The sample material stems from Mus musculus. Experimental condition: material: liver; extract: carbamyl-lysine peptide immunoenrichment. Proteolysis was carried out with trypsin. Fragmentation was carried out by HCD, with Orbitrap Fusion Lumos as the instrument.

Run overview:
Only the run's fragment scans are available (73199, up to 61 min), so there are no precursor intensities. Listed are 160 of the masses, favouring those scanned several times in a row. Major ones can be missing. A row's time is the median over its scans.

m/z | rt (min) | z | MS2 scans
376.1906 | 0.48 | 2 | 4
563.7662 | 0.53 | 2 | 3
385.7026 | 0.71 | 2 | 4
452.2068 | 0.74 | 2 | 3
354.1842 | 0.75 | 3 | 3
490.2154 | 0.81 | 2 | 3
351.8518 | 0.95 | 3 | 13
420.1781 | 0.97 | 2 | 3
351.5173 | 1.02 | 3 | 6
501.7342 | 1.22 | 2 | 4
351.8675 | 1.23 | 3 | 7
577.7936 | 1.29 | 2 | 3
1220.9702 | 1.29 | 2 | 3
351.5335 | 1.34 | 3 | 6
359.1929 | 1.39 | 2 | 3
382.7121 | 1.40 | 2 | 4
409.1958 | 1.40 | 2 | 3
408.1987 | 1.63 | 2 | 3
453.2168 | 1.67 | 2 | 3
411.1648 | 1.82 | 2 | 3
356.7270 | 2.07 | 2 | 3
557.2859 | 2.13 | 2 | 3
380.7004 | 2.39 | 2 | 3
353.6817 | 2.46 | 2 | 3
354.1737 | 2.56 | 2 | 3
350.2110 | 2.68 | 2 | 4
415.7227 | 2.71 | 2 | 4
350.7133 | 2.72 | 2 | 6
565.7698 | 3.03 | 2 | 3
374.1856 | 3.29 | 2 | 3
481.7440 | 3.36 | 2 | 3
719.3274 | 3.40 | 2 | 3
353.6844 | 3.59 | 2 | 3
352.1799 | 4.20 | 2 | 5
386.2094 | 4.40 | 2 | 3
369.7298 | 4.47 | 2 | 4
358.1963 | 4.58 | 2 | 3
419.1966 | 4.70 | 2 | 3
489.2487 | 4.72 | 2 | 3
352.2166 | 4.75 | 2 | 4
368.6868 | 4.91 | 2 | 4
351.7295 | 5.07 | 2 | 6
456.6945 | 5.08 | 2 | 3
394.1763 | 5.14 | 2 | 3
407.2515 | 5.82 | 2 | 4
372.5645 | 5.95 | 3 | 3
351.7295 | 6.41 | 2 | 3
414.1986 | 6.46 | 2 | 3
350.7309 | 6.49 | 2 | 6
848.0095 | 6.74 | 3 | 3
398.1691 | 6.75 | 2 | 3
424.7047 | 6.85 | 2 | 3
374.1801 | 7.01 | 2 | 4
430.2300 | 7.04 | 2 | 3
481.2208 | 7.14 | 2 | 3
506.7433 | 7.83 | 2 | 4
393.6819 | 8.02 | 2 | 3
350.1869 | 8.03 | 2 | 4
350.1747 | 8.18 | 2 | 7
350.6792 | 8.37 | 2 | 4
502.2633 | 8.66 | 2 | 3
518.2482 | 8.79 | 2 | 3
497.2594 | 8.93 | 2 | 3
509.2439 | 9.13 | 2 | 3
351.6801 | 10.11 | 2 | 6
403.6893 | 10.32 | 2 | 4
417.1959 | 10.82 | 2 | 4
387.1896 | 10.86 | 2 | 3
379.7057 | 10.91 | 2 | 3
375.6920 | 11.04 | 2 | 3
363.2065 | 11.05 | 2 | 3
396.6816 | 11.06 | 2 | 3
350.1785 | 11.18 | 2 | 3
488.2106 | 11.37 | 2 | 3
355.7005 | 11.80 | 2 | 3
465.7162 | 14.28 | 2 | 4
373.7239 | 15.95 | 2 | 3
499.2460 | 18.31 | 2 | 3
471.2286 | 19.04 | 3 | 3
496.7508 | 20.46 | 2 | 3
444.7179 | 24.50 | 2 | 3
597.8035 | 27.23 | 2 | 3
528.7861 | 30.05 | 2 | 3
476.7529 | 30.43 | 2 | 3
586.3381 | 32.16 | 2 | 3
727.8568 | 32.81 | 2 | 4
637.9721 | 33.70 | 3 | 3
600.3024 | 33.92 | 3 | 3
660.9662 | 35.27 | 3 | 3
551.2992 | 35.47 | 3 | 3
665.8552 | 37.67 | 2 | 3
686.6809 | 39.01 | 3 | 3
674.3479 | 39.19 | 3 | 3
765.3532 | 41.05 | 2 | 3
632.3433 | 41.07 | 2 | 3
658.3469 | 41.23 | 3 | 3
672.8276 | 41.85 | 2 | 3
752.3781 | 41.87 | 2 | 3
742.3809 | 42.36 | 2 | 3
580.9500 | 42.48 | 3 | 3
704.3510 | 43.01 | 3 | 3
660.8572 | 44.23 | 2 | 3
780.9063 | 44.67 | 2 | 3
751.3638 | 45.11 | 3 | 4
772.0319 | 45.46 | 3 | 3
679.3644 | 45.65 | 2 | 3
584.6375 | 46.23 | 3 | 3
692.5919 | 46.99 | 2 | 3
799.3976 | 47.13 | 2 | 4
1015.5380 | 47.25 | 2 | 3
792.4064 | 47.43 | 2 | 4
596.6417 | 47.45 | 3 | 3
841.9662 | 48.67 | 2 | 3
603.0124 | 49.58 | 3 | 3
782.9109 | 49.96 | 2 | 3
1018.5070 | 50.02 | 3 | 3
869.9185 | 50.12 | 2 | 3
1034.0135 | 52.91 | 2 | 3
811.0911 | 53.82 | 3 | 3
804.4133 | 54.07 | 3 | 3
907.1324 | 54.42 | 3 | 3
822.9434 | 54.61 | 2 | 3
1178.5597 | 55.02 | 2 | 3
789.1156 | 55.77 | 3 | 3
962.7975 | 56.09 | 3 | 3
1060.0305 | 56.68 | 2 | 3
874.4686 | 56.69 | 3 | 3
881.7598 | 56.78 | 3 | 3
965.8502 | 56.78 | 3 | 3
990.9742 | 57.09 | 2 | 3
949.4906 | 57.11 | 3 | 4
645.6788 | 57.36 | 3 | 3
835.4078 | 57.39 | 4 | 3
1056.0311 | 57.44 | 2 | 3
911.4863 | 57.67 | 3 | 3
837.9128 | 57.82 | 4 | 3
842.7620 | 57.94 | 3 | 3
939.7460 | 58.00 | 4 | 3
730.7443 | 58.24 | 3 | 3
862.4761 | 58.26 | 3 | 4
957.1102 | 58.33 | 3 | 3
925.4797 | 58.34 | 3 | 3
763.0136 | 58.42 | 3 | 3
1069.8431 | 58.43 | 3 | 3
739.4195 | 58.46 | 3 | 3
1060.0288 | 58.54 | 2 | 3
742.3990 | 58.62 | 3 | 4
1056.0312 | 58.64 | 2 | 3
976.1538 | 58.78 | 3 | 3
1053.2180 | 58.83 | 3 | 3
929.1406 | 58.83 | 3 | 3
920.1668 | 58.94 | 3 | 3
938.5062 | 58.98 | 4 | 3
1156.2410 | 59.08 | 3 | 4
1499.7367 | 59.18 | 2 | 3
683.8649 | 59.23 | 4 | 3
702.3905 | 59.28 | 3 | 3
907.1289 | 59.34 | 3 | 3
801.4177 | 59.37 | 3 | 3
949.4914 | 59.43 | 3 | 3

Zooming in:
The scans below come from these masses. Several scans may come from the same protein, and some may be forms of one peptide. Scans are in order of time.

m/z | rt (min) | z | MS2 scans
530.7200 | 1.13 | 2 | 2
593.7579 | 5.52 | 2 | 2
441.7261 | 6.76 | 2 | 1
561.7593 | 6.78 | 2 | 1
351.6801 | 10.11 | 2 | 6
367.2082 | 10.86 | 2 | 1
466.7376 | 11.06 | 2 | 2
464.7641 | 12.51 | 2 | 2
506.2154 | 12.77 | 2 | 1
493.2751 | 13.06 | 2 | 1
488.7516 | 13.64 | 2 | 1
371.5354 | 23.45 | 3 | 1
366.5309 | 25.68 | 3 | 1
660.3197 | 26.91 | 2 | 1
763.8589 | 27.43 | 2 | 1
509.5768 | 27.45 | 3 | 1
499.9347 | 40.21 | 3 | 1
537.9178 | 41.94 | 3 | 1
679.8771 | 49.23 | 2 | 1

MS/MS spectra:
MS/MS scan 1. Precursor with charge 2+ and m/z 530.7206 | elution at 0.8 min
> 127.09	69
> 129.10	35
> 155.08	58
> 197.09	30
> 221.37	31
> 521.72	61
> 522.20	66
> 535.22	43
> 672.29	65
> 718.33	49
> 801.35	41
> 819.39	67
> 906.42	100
Sequence: QMEHC(+57.02)EAR, probable, 90%
Assigned peaks: precursor-H2O++ = 521.72; precursor-NH3++ = 522.20; y(4) = 535.22; y(5) = 672.29; y(6) = 801.35

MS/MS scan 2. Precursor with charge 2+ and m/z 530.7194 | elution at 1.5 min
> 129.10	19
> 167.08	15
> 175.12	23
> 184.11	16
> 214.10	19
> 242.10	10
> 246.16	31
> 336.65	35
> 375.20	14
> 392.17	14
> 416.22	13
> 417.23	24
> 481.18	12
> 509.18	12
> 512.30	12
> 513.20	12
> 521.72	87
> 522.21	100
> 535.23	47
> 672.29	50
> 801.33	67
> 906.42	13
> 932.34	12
Same precursor as scan 1. The peaks in common include scan 1's y(4), y(5) and y(6).
Sequence: QMEHC(+57.02)EAR, confident, 99%
Assigned peaks: y(1) = 175.12; b(2)-H2O = 242.10; y(2) = 246.16; y(5)++ = 336.65; y(3) = 375.20; y(6)-H2O++ = 392.17; b(4)-NH3 = 509.18; precursor-H2O++ = 521.72; precursor-NH3++ = 522.21; y(4) = 535.23; y(5) = 672.29; y(6) = 801.33

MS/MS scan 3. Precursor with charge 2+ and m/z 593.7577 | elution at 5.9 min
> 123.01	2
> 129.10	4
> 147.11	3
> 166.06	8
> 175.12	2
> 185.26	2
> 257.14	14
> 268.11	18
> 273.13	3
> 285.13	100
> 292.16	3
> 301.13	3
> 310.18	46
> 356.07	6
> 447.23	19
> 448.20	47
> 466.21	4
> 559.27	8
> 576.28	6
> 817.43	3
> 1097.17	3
Sequence: none found

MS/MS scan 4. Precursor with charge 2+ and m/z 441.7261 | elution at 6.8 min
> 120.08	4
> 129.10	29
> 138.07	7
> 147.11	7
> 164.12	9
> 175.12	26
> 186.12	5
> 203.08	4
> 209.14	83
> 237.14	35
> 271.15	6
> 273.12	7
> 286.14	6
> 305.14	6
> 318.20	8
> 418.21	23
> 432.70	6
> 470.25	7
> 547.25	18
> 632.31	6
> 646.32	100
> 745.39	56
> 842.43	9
Sequence: HVVEGADR, confident, 99%
Assigned peaks: y(1) = 175.12; a(2) = 209.14; b(2) = 237.14; y(2)-NH3 = 273.12; VEG internal = 286.14; b(3)-H2O = 318.20; y(4) = 418.21; y(5) = 547.25; y(6) = 646.32; y(7) = 745.39

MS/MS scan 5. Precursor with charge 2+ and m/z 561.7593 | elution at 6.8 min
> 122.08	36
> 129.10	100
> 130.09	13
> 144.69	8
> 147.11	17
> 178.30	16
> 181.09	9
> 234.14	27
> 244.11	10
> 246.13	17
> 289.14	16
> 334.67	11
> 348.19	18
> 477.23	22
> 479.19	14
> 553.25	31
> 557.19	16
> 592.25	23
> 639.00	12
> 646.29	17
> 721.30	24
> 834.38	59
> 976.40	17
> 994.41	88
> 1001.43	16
Sequence: KC(+57.02)LEDENSK, confident, 99%
Assigned peaks: y(1)-H2O = 129.10; y(1)-NH3 = 130.09; y(1) = 147.11; y(2) = 234.14; b(2) = 289.14; y(3) = 348.19; y(4) = 477.23; precursor-NH3++ = 553.25; y(5) = 592.25; b(5) = 646.29; y(6) = 721.30; y(7) = 834.38; b(8) = 976.40; y(8) = 994.41

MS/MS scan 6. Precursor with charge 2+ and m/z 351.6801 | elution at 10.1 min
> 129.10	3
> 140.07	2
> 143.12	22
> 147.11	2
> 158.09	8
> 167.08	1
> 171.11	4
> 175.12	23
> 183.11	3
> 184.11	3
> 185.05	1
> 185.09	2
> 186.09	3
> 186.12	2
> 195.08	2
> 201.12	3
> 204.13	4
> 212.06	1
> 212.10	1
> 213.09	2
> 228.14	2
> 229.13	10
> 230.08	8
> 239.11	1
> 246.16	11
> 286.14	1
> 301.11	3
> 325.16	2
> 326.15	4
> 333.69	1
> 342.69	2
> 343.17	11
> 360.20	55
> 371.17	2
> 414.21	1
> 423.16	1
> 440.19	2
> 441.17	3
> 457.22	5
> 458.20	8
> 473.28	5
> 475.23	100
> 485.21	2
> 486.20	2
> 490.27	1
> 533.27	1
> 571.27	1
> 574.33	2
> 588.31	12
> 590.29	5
Sequence: GGLDNAR, confident, 99%
Assigned peaks: GL-CO internal = 143.12; y(1)-NH3 = 158.09; GL internal = 171.11; y(1) = 175.12; NA internal = 186.09; b(3) = 228.14; y(2)-NH3 = 229.13; DN internal = 230.08; y(2) = 246.16; y(5)-NH3++ = 286.14; DNA internal = 301.11; y(3) = 360.20; y(4)-H2O = 457.22; y(4)-NH3 = 458.20; y(4) = 475.23; y(5) = 588.31

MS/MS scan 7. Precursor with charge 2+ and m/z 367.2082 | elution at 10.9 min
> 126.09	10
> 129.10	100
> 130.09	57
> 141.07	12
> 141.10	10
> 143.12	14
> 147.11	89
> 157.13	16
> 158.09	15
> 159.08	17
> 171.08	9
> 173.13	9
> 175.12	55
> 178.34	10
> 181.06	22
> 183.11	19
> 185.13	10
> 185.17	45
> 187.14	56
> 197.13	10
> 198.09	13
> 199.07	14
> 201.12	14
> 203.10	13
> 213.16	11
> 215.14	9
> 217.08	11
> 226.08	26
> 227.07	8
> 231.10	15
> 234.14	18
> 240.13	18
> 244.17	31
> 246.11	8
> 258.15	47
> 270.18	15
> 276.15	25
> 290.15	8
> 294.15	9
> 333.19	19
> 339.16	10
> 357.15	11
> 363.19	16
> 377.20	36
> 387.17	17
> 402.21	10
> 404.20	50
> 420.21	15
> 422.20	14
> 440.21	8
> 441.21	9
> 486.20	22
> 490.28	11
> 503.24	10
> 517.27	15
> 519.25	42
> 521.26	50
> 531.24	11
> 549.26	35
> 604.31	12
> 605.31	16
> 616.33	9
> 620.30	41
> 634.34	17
Sequence: VLTGSEK, confident, 99%
Assigned peaks: y(1)-H2O = 129.10; y(1)-NH3 = 130.09; y(1) = 147.11; a(2) = 185.17; b(2) = 213.16; TGS internal = 246.11; y(2)-H2O = 258.15; y(2) = 276.15; y(3) = 363.19; y(4) = 420.21; y(5)-H2O = 503.24; y(5) = 521.26; y(6)-H2O = 616.33; y(6) = 634.34

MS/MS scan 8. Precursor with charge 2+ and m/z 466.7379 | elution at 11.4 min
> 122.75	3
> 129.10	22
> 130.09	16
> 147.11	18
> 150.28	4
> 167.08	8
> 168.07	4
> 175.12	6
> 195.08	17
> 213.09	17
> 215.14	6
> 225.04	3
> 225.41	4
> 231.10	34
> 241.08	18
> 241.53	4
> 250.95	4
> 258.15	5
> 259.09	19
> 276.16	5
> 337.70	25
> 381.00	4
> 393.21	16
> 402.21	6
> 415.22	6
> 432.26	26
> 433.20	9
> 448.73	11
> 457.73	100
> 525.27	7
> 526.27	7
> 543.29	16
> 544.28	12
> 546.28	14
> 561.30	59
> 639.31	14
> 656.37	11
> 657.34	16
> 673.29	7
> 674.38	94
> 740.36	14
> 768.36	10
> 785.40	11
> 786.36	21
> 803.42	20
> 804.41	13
Sequence: EELEREK, confident, 99%
Assigned peaks: y(1)-H2O = 129.10; y(1)-NH3 = 130.09; y(1) = 147.11; a(2) = 231.10; b(2)-H2O = 241.08; b(2) = 259.09; y(2) = 276.16; y(5)++ = 337.70; y(6)-H2O++ = 393.21; y(6)++ = 402.21; y(3) = 432.26; precursor-H2O++ = 457.73; y(4)-H2O = 543.29; y(4)-NH3 = 544.28; y(4) = 561.30; b(5)-H2O = 639.31; y(5)-H2O = 656.37; y(5) = 674.38; b(6)-H2O = 768.36; b(6) = 786.36; y(6) = 803.42

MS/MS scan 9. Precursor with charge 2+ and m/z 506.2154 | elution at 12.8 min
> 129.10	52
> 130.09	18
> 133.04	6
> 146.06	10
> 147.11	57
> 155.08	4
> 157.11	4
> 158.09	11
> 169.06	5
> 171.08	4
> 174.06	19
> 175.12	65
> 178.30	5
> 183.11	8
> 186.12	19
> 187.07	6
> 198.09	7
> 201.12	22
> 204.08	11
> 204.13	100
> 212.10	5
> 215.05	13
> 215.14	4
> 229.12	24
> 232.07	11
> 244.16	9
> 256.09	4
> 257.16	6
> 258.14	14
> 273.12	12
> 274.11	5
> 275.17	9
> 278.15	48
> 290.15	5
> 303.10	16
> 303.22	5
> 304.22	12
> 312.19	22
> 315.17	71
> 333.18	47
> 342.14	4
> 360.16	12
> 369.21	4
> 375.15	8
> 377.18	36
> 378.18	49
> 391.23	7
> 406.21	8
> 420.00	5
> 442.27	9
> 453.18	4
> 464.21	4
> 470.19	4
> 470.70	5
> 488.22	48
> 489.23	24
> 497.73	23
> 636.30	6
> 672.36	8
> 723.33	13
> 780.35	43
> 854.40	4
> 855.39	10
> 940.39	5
Sequence: AC(+57.02)GSETMQK, confident, 99%
Assigned peaks: y(1)-H2O = 129.10; y(1)-NH3 = 130.09; imm. C(cam) = 133.04; y(1) = 147.11; a(2) = 204.08; b(2) = 232.07; y(2)-H2O = 257.16; y(2)-NH3 = 258.14; y(2) = 275.17; y(3) = 406.21; y(8)++ = 470.70; y(5) = 636.30; y(6) = 723.33; y(7) = 780.35; y(8) = 940.39

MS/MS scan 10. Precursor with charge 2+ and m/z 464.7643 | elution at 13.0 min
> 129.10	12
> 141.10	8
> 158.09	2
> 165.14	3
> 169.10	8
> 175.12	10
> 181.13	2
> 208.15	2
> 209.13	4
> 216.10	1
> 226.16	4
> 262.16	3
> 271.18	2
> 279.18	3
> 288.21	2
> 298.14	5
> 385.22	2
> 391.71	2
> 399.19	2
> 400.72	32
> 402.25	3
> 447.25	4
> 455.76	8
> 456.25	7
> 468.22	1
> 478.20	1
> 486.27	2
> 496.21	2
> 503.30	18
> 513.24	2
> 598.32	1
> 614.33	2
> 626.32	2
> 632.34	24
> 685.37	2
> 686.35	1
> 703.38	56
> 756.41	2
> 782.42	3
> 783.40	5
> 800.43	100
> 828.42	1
Sequence: KPAETNLR, confident, 99%
Assigned peaks: PA-CO internal = 141.10; y(1)-NH3 = 158.09; PA internal = 169.10; y(1) = 175.12; b(2)-H2O = 208.15; b(2)-NH3 = 209.13; TN internal = 216.10; b(2) = 226.16; y(2)-NH3 = 271.18; b(3)-H2O = 279.18; y(2) = 288.21; PAE internal = 298.14; y(3)-NH3 = 385.22; y(7)-H2O++ = 391.71; PAET internal = 399.19; y(7)++ = 400.72; y(3) = 402.25; precursor-H2O++ = 455.76; precursor-NH3++ = 456.25; y(4)-NH3 = 486.27; y(4) = 503.30; PAETN internal = 513.24; y(5)-H2O = 614.33; PAETNL internal = 626.32; y(5) = 632.34; y(6)-H2O = 685.37; y(6)-NH3 = 686.35; y(6) = 703.38; y(7)-H2O = 782.42; y(7)-NH3 = 783.40; y(7) = 800.43

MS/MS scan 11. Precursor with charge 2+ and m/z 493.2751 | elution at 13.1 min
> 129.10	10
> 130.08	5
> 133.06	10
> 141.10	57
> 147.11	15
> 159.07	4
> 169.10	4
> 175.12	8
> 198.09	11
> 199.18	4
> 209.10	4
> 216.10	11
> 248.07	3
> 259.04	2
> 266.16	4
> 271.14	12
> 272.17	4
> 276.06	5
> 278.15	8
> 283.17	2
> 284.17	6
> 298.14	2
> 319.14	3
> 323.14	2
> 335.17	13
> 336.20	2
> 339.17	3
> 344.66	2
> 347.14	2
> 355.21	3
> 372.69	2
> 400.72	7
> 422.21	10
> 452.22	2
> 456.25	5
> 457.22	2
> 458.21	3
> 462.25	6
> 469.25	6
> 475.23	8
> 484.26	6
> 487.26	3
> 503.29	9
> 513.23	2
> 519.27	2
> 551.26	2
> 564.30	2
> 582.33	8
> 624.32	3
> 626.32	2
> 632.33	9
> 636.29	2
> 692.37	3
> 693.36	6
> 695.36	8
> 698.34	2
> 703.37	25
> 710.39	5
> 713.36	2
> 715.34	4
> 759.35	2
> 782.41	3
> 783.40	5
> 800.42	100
Against scan 10, the neutral mass is about 57.02 Da heavier. The peaks in common include that scan's y(1), y(4), y(5), y(6), y(7) and y(7)++. Moved by the same mass: scan 10's b(2) to 283.17.
Sequence: K(+57.02)PAETNLR, probable, 85%; anything else, unlikely, 15%
Assigned peaks: y(1) = 175.12; b(2) = 283.17; PAE internal = 298.14; b(3)-H2O = 336.20; y(7)++ = 400.72; precursor-H2O++ = 484.26; y(4) = 503.29; PAETN internal = 513.23; y(5) = 632.33; b(6) = 698.34; y(6) = 703.37; y(7)-H2O = 782.41; y(7)-NH3 = 783.40; y(7) = 800.42

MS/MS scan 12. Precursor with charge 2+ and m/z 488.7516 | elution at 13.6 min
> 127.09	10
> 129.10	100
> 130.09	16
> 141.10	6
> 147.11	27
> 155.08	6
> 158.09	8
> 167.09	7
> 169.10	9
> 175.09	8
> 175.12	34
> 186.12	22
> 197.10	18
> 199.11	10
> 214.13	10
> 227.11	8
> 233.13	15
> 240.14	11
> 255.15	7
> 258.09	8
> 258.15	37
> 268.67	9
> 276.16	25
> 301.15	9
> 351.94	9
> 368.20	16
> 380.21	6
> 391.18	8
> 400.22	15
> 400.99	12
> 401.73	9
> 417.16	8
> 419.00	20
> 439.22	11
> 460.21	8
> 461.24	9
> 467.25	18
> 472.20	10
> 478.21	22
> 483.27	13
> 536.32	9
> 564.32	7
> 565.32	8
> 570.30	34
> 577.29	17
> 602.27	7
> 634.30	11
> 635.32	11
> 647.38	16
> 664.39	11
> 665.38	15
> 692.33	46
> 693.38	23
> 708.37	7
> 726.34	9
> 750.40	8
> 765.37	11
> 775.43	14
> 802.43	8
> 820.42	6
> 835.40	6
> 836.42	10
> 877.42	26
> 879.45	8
Sequence: VGKDVSDEK, confident, 99%
Assigned peaks: a(2) = 129.10; y(1)-NH3 = 130.09; y(1) = 147.11; y(2)-H2O = 258.15; y(2) = 276.16; GKD internal = 301.15; y(3) = 391.18; b(4) = 400.22; DVSD internal = 417.16; y(8)++ = 439.22; y(4)-H2O = 460.21; y(4) = 478.21; y(5) = 577.29; y(7) = 820.42; y(8) = 877.42

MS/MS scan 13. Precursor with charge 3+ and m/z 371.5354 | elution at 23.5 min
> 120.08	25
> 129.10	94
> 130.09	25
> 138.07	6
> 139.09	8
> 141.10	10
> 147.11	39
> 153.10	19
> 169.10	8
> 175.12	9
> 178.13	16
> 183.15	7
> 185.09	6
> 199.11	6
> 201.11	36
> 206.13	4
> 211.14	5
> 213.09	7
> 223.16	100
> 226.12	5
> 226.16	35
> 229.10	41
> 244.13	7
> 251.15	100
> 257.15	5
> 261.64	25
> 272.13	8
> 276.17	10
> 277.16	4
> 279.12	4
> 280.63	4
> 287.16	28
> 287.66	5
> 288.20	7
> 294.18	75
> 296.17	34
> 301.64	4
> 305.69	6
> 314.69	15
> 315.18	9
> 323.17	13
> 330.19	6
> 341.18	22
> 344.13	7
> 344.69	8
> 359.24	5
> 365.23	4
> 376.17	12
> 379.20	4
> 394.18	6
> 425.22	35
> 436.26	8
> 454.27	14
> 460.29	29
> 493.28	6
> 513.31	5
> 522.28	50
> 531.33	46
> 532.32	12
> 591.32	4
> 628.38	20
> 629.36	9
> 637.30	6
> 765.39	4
Sequence: HLPKDPMFK, confident, 99%
Assigned peaks: imm. F = 120.08; y(1)-H2O = 129.10; y(1)-NH3 = 130.09; y(1) = 147.11; LP-CO internal = 183.15; DP-CO internal = 185.09; PM-CO internal = 201.11; LP internal = 211.14; DP internal = 213.09; a(2) = 223.16; PK internal = 226.16; PM internal = 229.10; KD internal = 244.13; b(2) = 251.15; y(4)++ = 261.64; y(2)-H2O = 276.17; y(2)-NH3 = 277.16; MF internal = 279.12; b(5)-H2O++ = 287.16; y(2) = 294.18; b(5)++ = 296.17; b(3)-H2O = 330.19; PKD internal = 341.18; DPM internal = 344.13; b(6)++ = 344.69; PMF internal = 376.17; y(3) = 425.22; LPKD internal = 454.27; y(4) = 522.28; b(5) = 591.32; y(5) = 637.30; y(6) = 765.39

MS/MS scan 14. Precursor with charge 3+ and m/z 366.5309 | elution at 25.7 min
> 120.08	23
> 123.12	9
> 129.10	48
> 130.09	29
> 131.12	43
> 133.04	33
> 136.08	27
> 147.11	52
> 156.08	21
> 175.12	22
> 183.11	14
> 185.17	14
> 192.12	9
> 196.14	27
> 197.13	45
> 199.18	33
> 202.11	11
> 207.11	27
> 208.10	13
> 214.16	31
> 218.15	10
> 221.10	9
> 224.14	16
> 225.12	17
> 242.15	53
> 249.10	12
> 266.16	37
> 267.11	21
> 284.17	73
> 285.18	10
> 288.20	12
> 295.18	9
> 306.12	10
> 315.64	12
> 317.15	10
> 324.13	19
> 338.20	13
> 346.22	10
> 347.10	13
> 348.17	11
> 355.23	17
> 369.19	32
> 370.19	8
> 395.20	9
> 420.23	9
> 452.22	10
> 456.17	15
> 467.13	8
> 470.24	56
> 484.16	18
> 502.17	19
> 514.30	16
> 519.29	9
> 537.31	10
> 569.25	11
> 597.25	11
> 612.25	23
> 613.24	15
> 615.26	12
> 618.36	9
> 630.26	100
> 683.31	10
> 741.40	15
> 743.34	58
Sequence: LQLLC(+57.02)GEHK, confident, 99%
Assigned peaks: y(1)-H2O = 129.10; y(1)-NH3 = 130.09; imm. C(cam) = 133.04; y(1) = 147.11; y(3)++ = 207.11; a(2) = 214.16; b(2)-H2O = 224.14; b(2)-NH3 = 225.12; b(2) = 242.15; EH-H2O internal = 249.10; y(2)-H2O = 266.16; EH internal = 267.11; y(2) = 284.17; GEH-H2O internal = 306.12; y(5)++ = 315.64; GEH internal = 324.13; C(+57.02)GE internal = 347.10; b(3) = 355.23; y(3)-H2O = 395.20; y(4)-H2O = 452.22; y(4) = 470.24; C(+57.02)GEH internal = 484.16; y(5)-H2O = 612.25; y(5)-NH3 = 613.24; y(5) = 630.26; y(6) = 743.34

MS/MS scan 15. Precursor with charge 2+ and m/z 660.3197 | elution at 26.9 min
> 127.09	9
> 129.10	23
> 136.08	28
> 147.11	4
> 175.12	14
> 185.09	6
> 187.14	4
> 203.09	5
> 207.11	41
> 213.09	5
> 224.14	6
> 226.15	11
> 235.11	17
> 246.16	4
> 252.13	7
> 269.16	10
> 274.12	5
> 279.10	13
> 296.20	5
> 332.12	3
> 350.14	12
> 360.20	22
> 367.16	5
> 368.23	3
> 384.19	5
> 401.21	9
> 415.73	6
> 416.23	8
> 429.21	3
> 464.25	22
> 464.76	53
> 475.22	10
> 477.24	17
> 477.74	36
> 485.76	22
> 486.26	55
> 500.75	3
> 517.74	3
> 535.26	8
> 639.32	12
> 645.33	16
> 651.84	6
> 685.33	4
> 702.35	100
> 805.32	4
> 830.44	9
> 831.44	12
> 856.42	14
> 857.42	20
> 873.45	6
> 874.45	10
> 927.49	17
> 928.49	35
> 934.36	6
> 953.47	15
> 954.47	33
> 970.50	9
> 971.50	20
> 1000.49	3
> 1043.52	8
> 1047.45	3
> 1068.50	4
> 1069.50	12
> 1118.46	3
Relative to scan 6, this peptide measures about 617.28 Da heavier. Recurring here: that scan's y(1), y(2), y(3) and y(4).
Sequence: AYDPK(+43.01)GGLDNAR, probable, 90%
Assigned peaks: imm. Y = 136.08; y(1) = 175.12; a(2) = 207.11; b(2) = 235.11; y(2) = 246.16; b(3)-H2O = 332.12; b(3) = 350.14; y(3) = 360.20; DPK(+43.01) internal = 384.19; y(4) = 475.22; y(9)-NH3++ = 477.24; y(9)++ = 485.76; y(6) = 645.33; y(7)-NH3 = 685.33; y(7) = 702.35; y(8)-NH3 = 856.42; y(8) = 873.45; y(9)-NH3 = 953.47; y(9) = 970.50; y(10)-NH3 = 1068.50

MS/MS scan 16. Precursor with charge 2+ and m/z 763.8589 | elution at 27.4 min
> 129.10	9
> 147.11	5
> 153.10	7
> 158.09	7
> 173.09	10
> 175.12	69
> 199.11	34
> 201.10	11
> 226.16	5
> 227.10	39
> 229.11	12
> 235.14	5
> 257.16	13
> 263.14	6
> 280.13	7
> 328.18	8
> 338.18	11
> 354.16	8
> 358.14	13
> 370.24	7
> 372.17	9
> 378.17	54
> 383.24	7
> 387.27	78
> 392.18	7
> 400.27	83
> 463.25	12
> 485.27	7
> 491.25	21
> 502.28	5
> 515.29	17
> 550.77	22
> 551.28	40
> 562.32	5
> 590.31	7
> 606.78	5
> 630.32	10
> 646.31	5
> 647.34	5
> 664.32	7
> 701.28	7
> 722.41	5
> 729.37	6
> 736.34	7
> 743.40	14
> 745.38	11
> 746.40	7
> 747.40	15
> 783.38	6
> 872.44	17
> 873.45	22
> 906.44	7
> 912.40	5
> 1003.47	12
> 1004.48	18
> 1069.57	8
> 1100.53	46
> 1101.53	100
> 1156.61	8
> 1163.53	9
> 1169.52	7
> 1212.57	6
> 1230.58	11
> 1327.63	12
Sequence: EAPEPMELDDPKR, confident, 99%
Assigned peaks: y(1)-NH3 = 158.09; a(2) = 173.09; y(1) = 175.12; b(3)-H2O = 280.13; EPM internal = 358.14; y(3)-NH3 = 383.24; y(3) = 400.27; y(4) = 515.29; y(9)++ = 550.77; y(10)-NH3++ = 606.78; y(5) = 630.32; PMELDD internal = 701.28; y(6) = 743.40; y(7) = 872.44; y(9) = 1100.53

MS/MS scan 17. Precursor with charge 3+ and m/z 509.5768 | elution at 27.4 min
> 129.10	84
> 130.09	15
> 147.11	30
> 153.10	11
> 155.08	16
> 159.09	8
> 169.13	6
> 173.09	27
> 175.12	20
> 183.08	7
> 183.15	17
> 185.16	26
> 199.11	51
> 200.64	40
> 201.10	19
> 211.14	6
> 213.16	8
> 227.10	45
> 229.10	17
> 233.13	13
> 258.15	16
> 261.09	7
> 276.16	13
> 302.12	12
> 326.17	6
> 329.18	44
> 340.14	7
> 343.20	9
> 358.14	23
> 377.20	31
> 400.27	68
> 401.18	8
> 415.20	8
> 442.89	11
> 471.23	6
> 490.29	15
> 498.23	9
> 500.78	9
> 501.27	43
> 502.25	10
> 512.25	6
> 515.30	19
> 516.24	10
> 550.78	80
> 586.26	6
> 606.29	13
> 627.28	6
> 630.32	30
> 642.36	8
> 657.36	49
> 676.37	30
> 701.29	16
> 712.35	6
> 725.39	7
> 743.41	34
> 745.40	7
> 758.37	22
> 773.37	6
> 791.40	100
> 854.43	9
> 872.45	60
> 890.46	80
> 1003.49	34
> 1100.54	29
Same neutral mass as scan 16, in a different charge state and at about the same time. Shared peaks include scan 16's y(1), y(3), y(4), y(5), y(6), y(7), y(9) and y(9)++.
Sequence: EAPEPMELDDPKR, confident, 99%
Assigned peaks: a(2) = 173.09; y(1) = 175.12; b(2)-H2O = 183.08; y(3)++ = 200.64; EPM internal = 358.14; y(3) = 400.27; y(11)+++ = 442.89; PMEL internal = 471.23; y(8)++ = 502.25; y(4) = 515.30; y(9)++ = 550.78; y(10)-H2O++ = 606.29; y(5) = 630.32; PMELDD internal = 701.29; y(6)-H2O = 725.39; y(6) = 743.41; y(7)-H2O = 854.43; y(7) = 872.45; y(8) = 1003.49; y(9) = 1100.54
Probable second peptide in the scan: KVDWLTEK [z=2] - y(1) = 147.11; y(2) = 276.16; b(3) = 343.20; y(3) = 377.20; y(4) = 490.29; b(5) = 642.36; y(5) = 676.37; y(6) = 791.40; y(7) = 890.46

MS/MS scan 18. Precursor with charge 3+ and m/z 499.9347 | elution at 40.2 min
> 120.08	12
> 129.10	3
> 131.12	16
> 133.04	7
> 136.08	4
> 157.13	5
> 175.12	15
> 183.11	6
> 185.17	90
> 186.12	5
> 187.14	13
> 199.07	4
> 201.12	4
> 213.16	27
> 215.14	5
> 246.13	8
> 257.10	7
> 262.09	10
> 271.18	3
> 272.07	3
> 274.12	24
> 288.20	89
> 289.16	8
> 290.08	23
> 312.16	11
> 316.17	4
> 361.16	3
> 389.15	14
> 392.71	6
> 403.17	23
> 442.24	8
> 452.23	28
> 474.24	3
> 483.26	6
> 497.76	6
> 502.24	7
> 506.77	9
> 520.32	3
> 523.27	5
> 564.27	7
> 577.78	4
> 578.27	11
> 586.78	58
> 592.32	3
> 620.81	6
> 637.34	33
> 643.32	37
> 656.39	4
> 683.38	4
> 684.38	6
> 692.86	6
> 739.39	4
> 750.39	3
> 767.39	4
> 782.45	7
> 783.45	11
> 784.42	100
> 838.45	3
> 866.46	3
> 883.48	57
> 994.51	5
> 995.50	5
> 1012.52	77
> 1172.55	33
Sequence: LVLC(+57.02)EVFK(+57.02)YNR, probable, 90%
Assigned peaks: imm. F = 120.08; imm. C(cam) = 133.04; imm. Y = 136.08; y(1) = 175.12; a(2) = 185.17; b(2) = 213.16; LC(+57.02)-CO internal = 246.13; C(+57.02)E-CO internal = 262.09; C(+57.02)E-H2O internal = 272.07; LC(+57.02) internal = 274.12; y(2) = 289.16; C(+57.02)E internal = 290.08; C(+57.02)EV internal = 389.15; y(5)++ = 392.71; LC(+57.02)E internal = 403.17; y(6)++ = 442.24; y(3) = 452.23; y(7)-H2O++ = 497.76; VLC(+57.02)E internal = 502.24; y(7)++ = 506.77; y(8)-H2O++ = 577.78; y(8)-NH3++ = 578.27; y(8)++ = 586.78; y(4) = 637.34; y(9)++ = 643.32; y(10)++ = 692.86; y(5)-NH3 = 767.39; y(5) = 784.42; y(6)-NH3 = 866.46; y(6) = 883.48; y(7)-H2O = 994.51; y(7)-NH3 = 995.50; y(7) = 1012.52; y(8) = 1172.55

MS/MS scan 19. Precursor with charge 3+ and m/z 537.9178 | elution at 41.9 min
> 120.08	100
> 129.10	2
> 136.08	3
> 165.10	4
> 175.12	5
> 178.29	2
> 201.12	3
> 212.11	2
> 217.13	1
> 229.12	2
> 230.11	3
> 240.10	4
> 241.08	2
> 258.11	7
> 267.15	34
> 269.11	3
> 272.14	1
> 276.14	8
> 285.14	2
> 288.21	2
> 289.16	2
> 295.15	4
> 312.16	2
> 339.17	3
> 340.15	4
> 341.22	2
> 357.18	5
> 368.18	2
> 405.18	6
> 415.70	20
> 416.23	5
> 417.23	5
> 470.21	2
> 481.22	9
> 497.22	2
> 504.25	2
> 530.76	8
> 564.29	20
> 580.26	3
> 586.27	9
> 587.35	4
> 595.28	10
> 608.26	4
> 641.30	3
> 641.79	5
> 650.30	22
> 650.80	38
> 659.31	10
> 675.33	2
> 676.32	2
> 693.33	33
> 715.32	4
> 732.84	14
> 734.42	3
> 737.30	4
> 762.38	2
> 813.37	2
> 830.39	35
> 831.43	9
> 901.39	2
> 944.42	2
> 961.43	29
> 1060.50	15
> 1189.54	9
Sequence: FFQEVMHEFQNR, confident, 99%
Assigned peaks: imm. F = 120.08; y(1) = 175.12; EV-CO internal = 201.12; EV internal = 229.12; QE-CO internal = 230.11; QE-H2O internal = 240.10; QE internal = 258.11; a(2) = 267.15; MH internal = 269.11; y(2)-NH3 = 272.14; FQ internal = 276.14; y(2) = 289.16; b(2) = 295.15; QEV-H2O internal = 339.17; QEV internal = 357.18; VMH internal = 368.18; FQE internal = 405.18; y(6)++ = 415.70; y(3) = 417.23; y(7)++ = 481.22; EVMH internal = 497.22; FQEV internal = 504.25; y(8)++ = 530.76; y(4) = 564.29; y(9)-H2O++ = 586.27; y(9)++ = 595.28; y(10)-H2O++ = 650.30; y(10)-NH3++ = 650.80; y(10)++ = 659.31; y(5)-H2O = 675.33; y(5) = 693.33; y(11)++ = 732.84; y(6)-NH3 = 813.37; y(6) = 830.39; y(7) = 961.43; y(8) = 1060.50; y(9) = 1189.54

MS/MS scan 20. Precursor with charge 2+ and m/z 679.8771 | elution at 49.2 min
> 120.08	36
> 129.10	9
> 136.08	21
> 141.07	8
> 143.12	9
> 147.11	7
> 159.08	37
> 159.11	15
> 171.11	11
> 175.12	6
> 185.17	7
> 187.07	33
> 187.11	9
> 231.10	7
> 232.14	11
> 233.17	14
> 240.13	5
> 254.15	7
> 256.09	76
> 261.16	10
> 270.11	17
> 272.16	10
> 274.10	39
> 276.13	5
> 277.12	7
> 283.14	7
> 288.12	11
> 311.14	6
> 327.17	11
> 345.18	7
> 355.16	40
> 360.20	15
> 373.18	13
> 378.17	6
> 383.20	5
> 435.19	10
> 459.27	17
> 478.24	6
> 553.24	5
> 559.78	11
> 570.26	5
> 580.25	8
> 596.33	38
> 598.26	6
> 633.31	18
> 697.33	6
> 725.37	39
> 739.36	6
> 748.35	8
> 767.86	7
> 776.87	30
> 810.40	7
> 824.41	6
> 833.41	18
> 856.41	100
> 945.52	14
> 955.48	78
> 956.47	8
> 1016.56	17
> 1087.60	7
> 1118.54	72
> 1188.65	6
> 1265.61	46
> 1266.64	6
Sequence: GLTAASLQELLDK, probable, 90%
Assigned peaks: y(1)-H2O = 129.10; a(2) = 143.12; y(1) = 147.11; b(2) = 171.11; b(3)-H2O = 254.15; b(3) = 272.16; y(8) = 945.52; y(9) = 1016.56; y(10) = 1087.60; y(11) = 1188.65
Probable second peptide in the scan: DASVIGTEFYVMEHVQGR [z=3] - y(1) = 175.12; b(2) = 187.07; y(2) = 232.14; b(3) = 274.10; y(3) = 360.20; y(4) = 459.27; y(5) = 596.33; y(6) = 725.37; y(7) = 856.41; y(8) = 955.48; y(9) = 1118.54; y(10) = 1265.61

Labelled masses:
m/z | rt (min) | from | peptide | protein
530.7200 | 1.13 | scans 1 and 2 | QMEHC(+57.02)EAR | Dsp
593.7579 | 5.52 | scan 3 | not assigned | -
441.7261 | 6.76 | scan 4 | HVVEGADR | Cideb
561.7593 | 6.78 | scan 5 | KC(+57.02)LEDENSK | Dsp
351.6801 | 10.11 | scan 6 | GGLDNAR | Glul
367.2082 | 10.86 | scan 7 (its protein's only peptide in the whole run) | VLTGSEK | Abca1 (rests on one peptide)
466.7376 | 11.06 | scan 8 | EELEREK | Gimap4
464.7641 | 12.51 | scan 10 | KPAETNLR | Glul
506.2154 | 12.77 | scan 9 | AC(+57.02)GSETMQK | Dsp
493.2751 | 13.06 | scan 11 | K(+57.02)PAETNLR | Glul
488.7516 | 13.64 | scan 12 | VGKDVSDEK | Cs
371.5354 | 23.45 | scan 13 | HLPKDPMFK | Cs
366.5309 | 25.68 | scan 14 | LQLLC(+57.02)GEHK | Mtx1
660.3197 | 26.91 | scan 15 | AYDPK(+43.01)GGLDNAR | Glul
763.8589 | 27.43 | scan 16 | EAPEPMELDDPKR | Stat1
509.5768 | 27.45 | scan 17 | EAPEPMELDDPKR | Stat1
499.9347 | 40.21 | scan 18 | LVLC(+57.02)EVFK(+57.02)YNR | Glul
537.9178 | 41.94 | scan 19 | FFQEVMHEFQNR | Gimap4
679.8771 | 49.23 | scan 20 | GLTAASLQELLDK | Cideb

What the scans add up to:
- Scans 1, 2, 5 and 9: 3 peptides of Desmoplakin (Dsp, E9Q557). These scans cover residues 690-697, 1291-1299 and 1510-1518 of its 2883 residues.
- Scans 4 and 20: 2 peptides of Lipid transferase CIDEB (Cideb, O70303). These scans cover residues 50-62 and 201-208 of its 219 residues.
- Scans 6, 10, 11, 15 and 18: 4 peptides of Glutamine synthetase (Glul, P15105). These scans cover residues 96-114 and 287-298 of its 373 residues.
- Scans 8 and 19: 2 peptides of GTPase IMAP family member 4 (Gimap4, Q99JY3). These scans cover residues 174-185 and 246-252 of its 328 residues.
- Scans 12 and 13: 2 peptides of Citrate synthase, mitochondrial (Cs, Q9CZU6). These scans cover residues 319-327 and 367-375 of its 464 residues.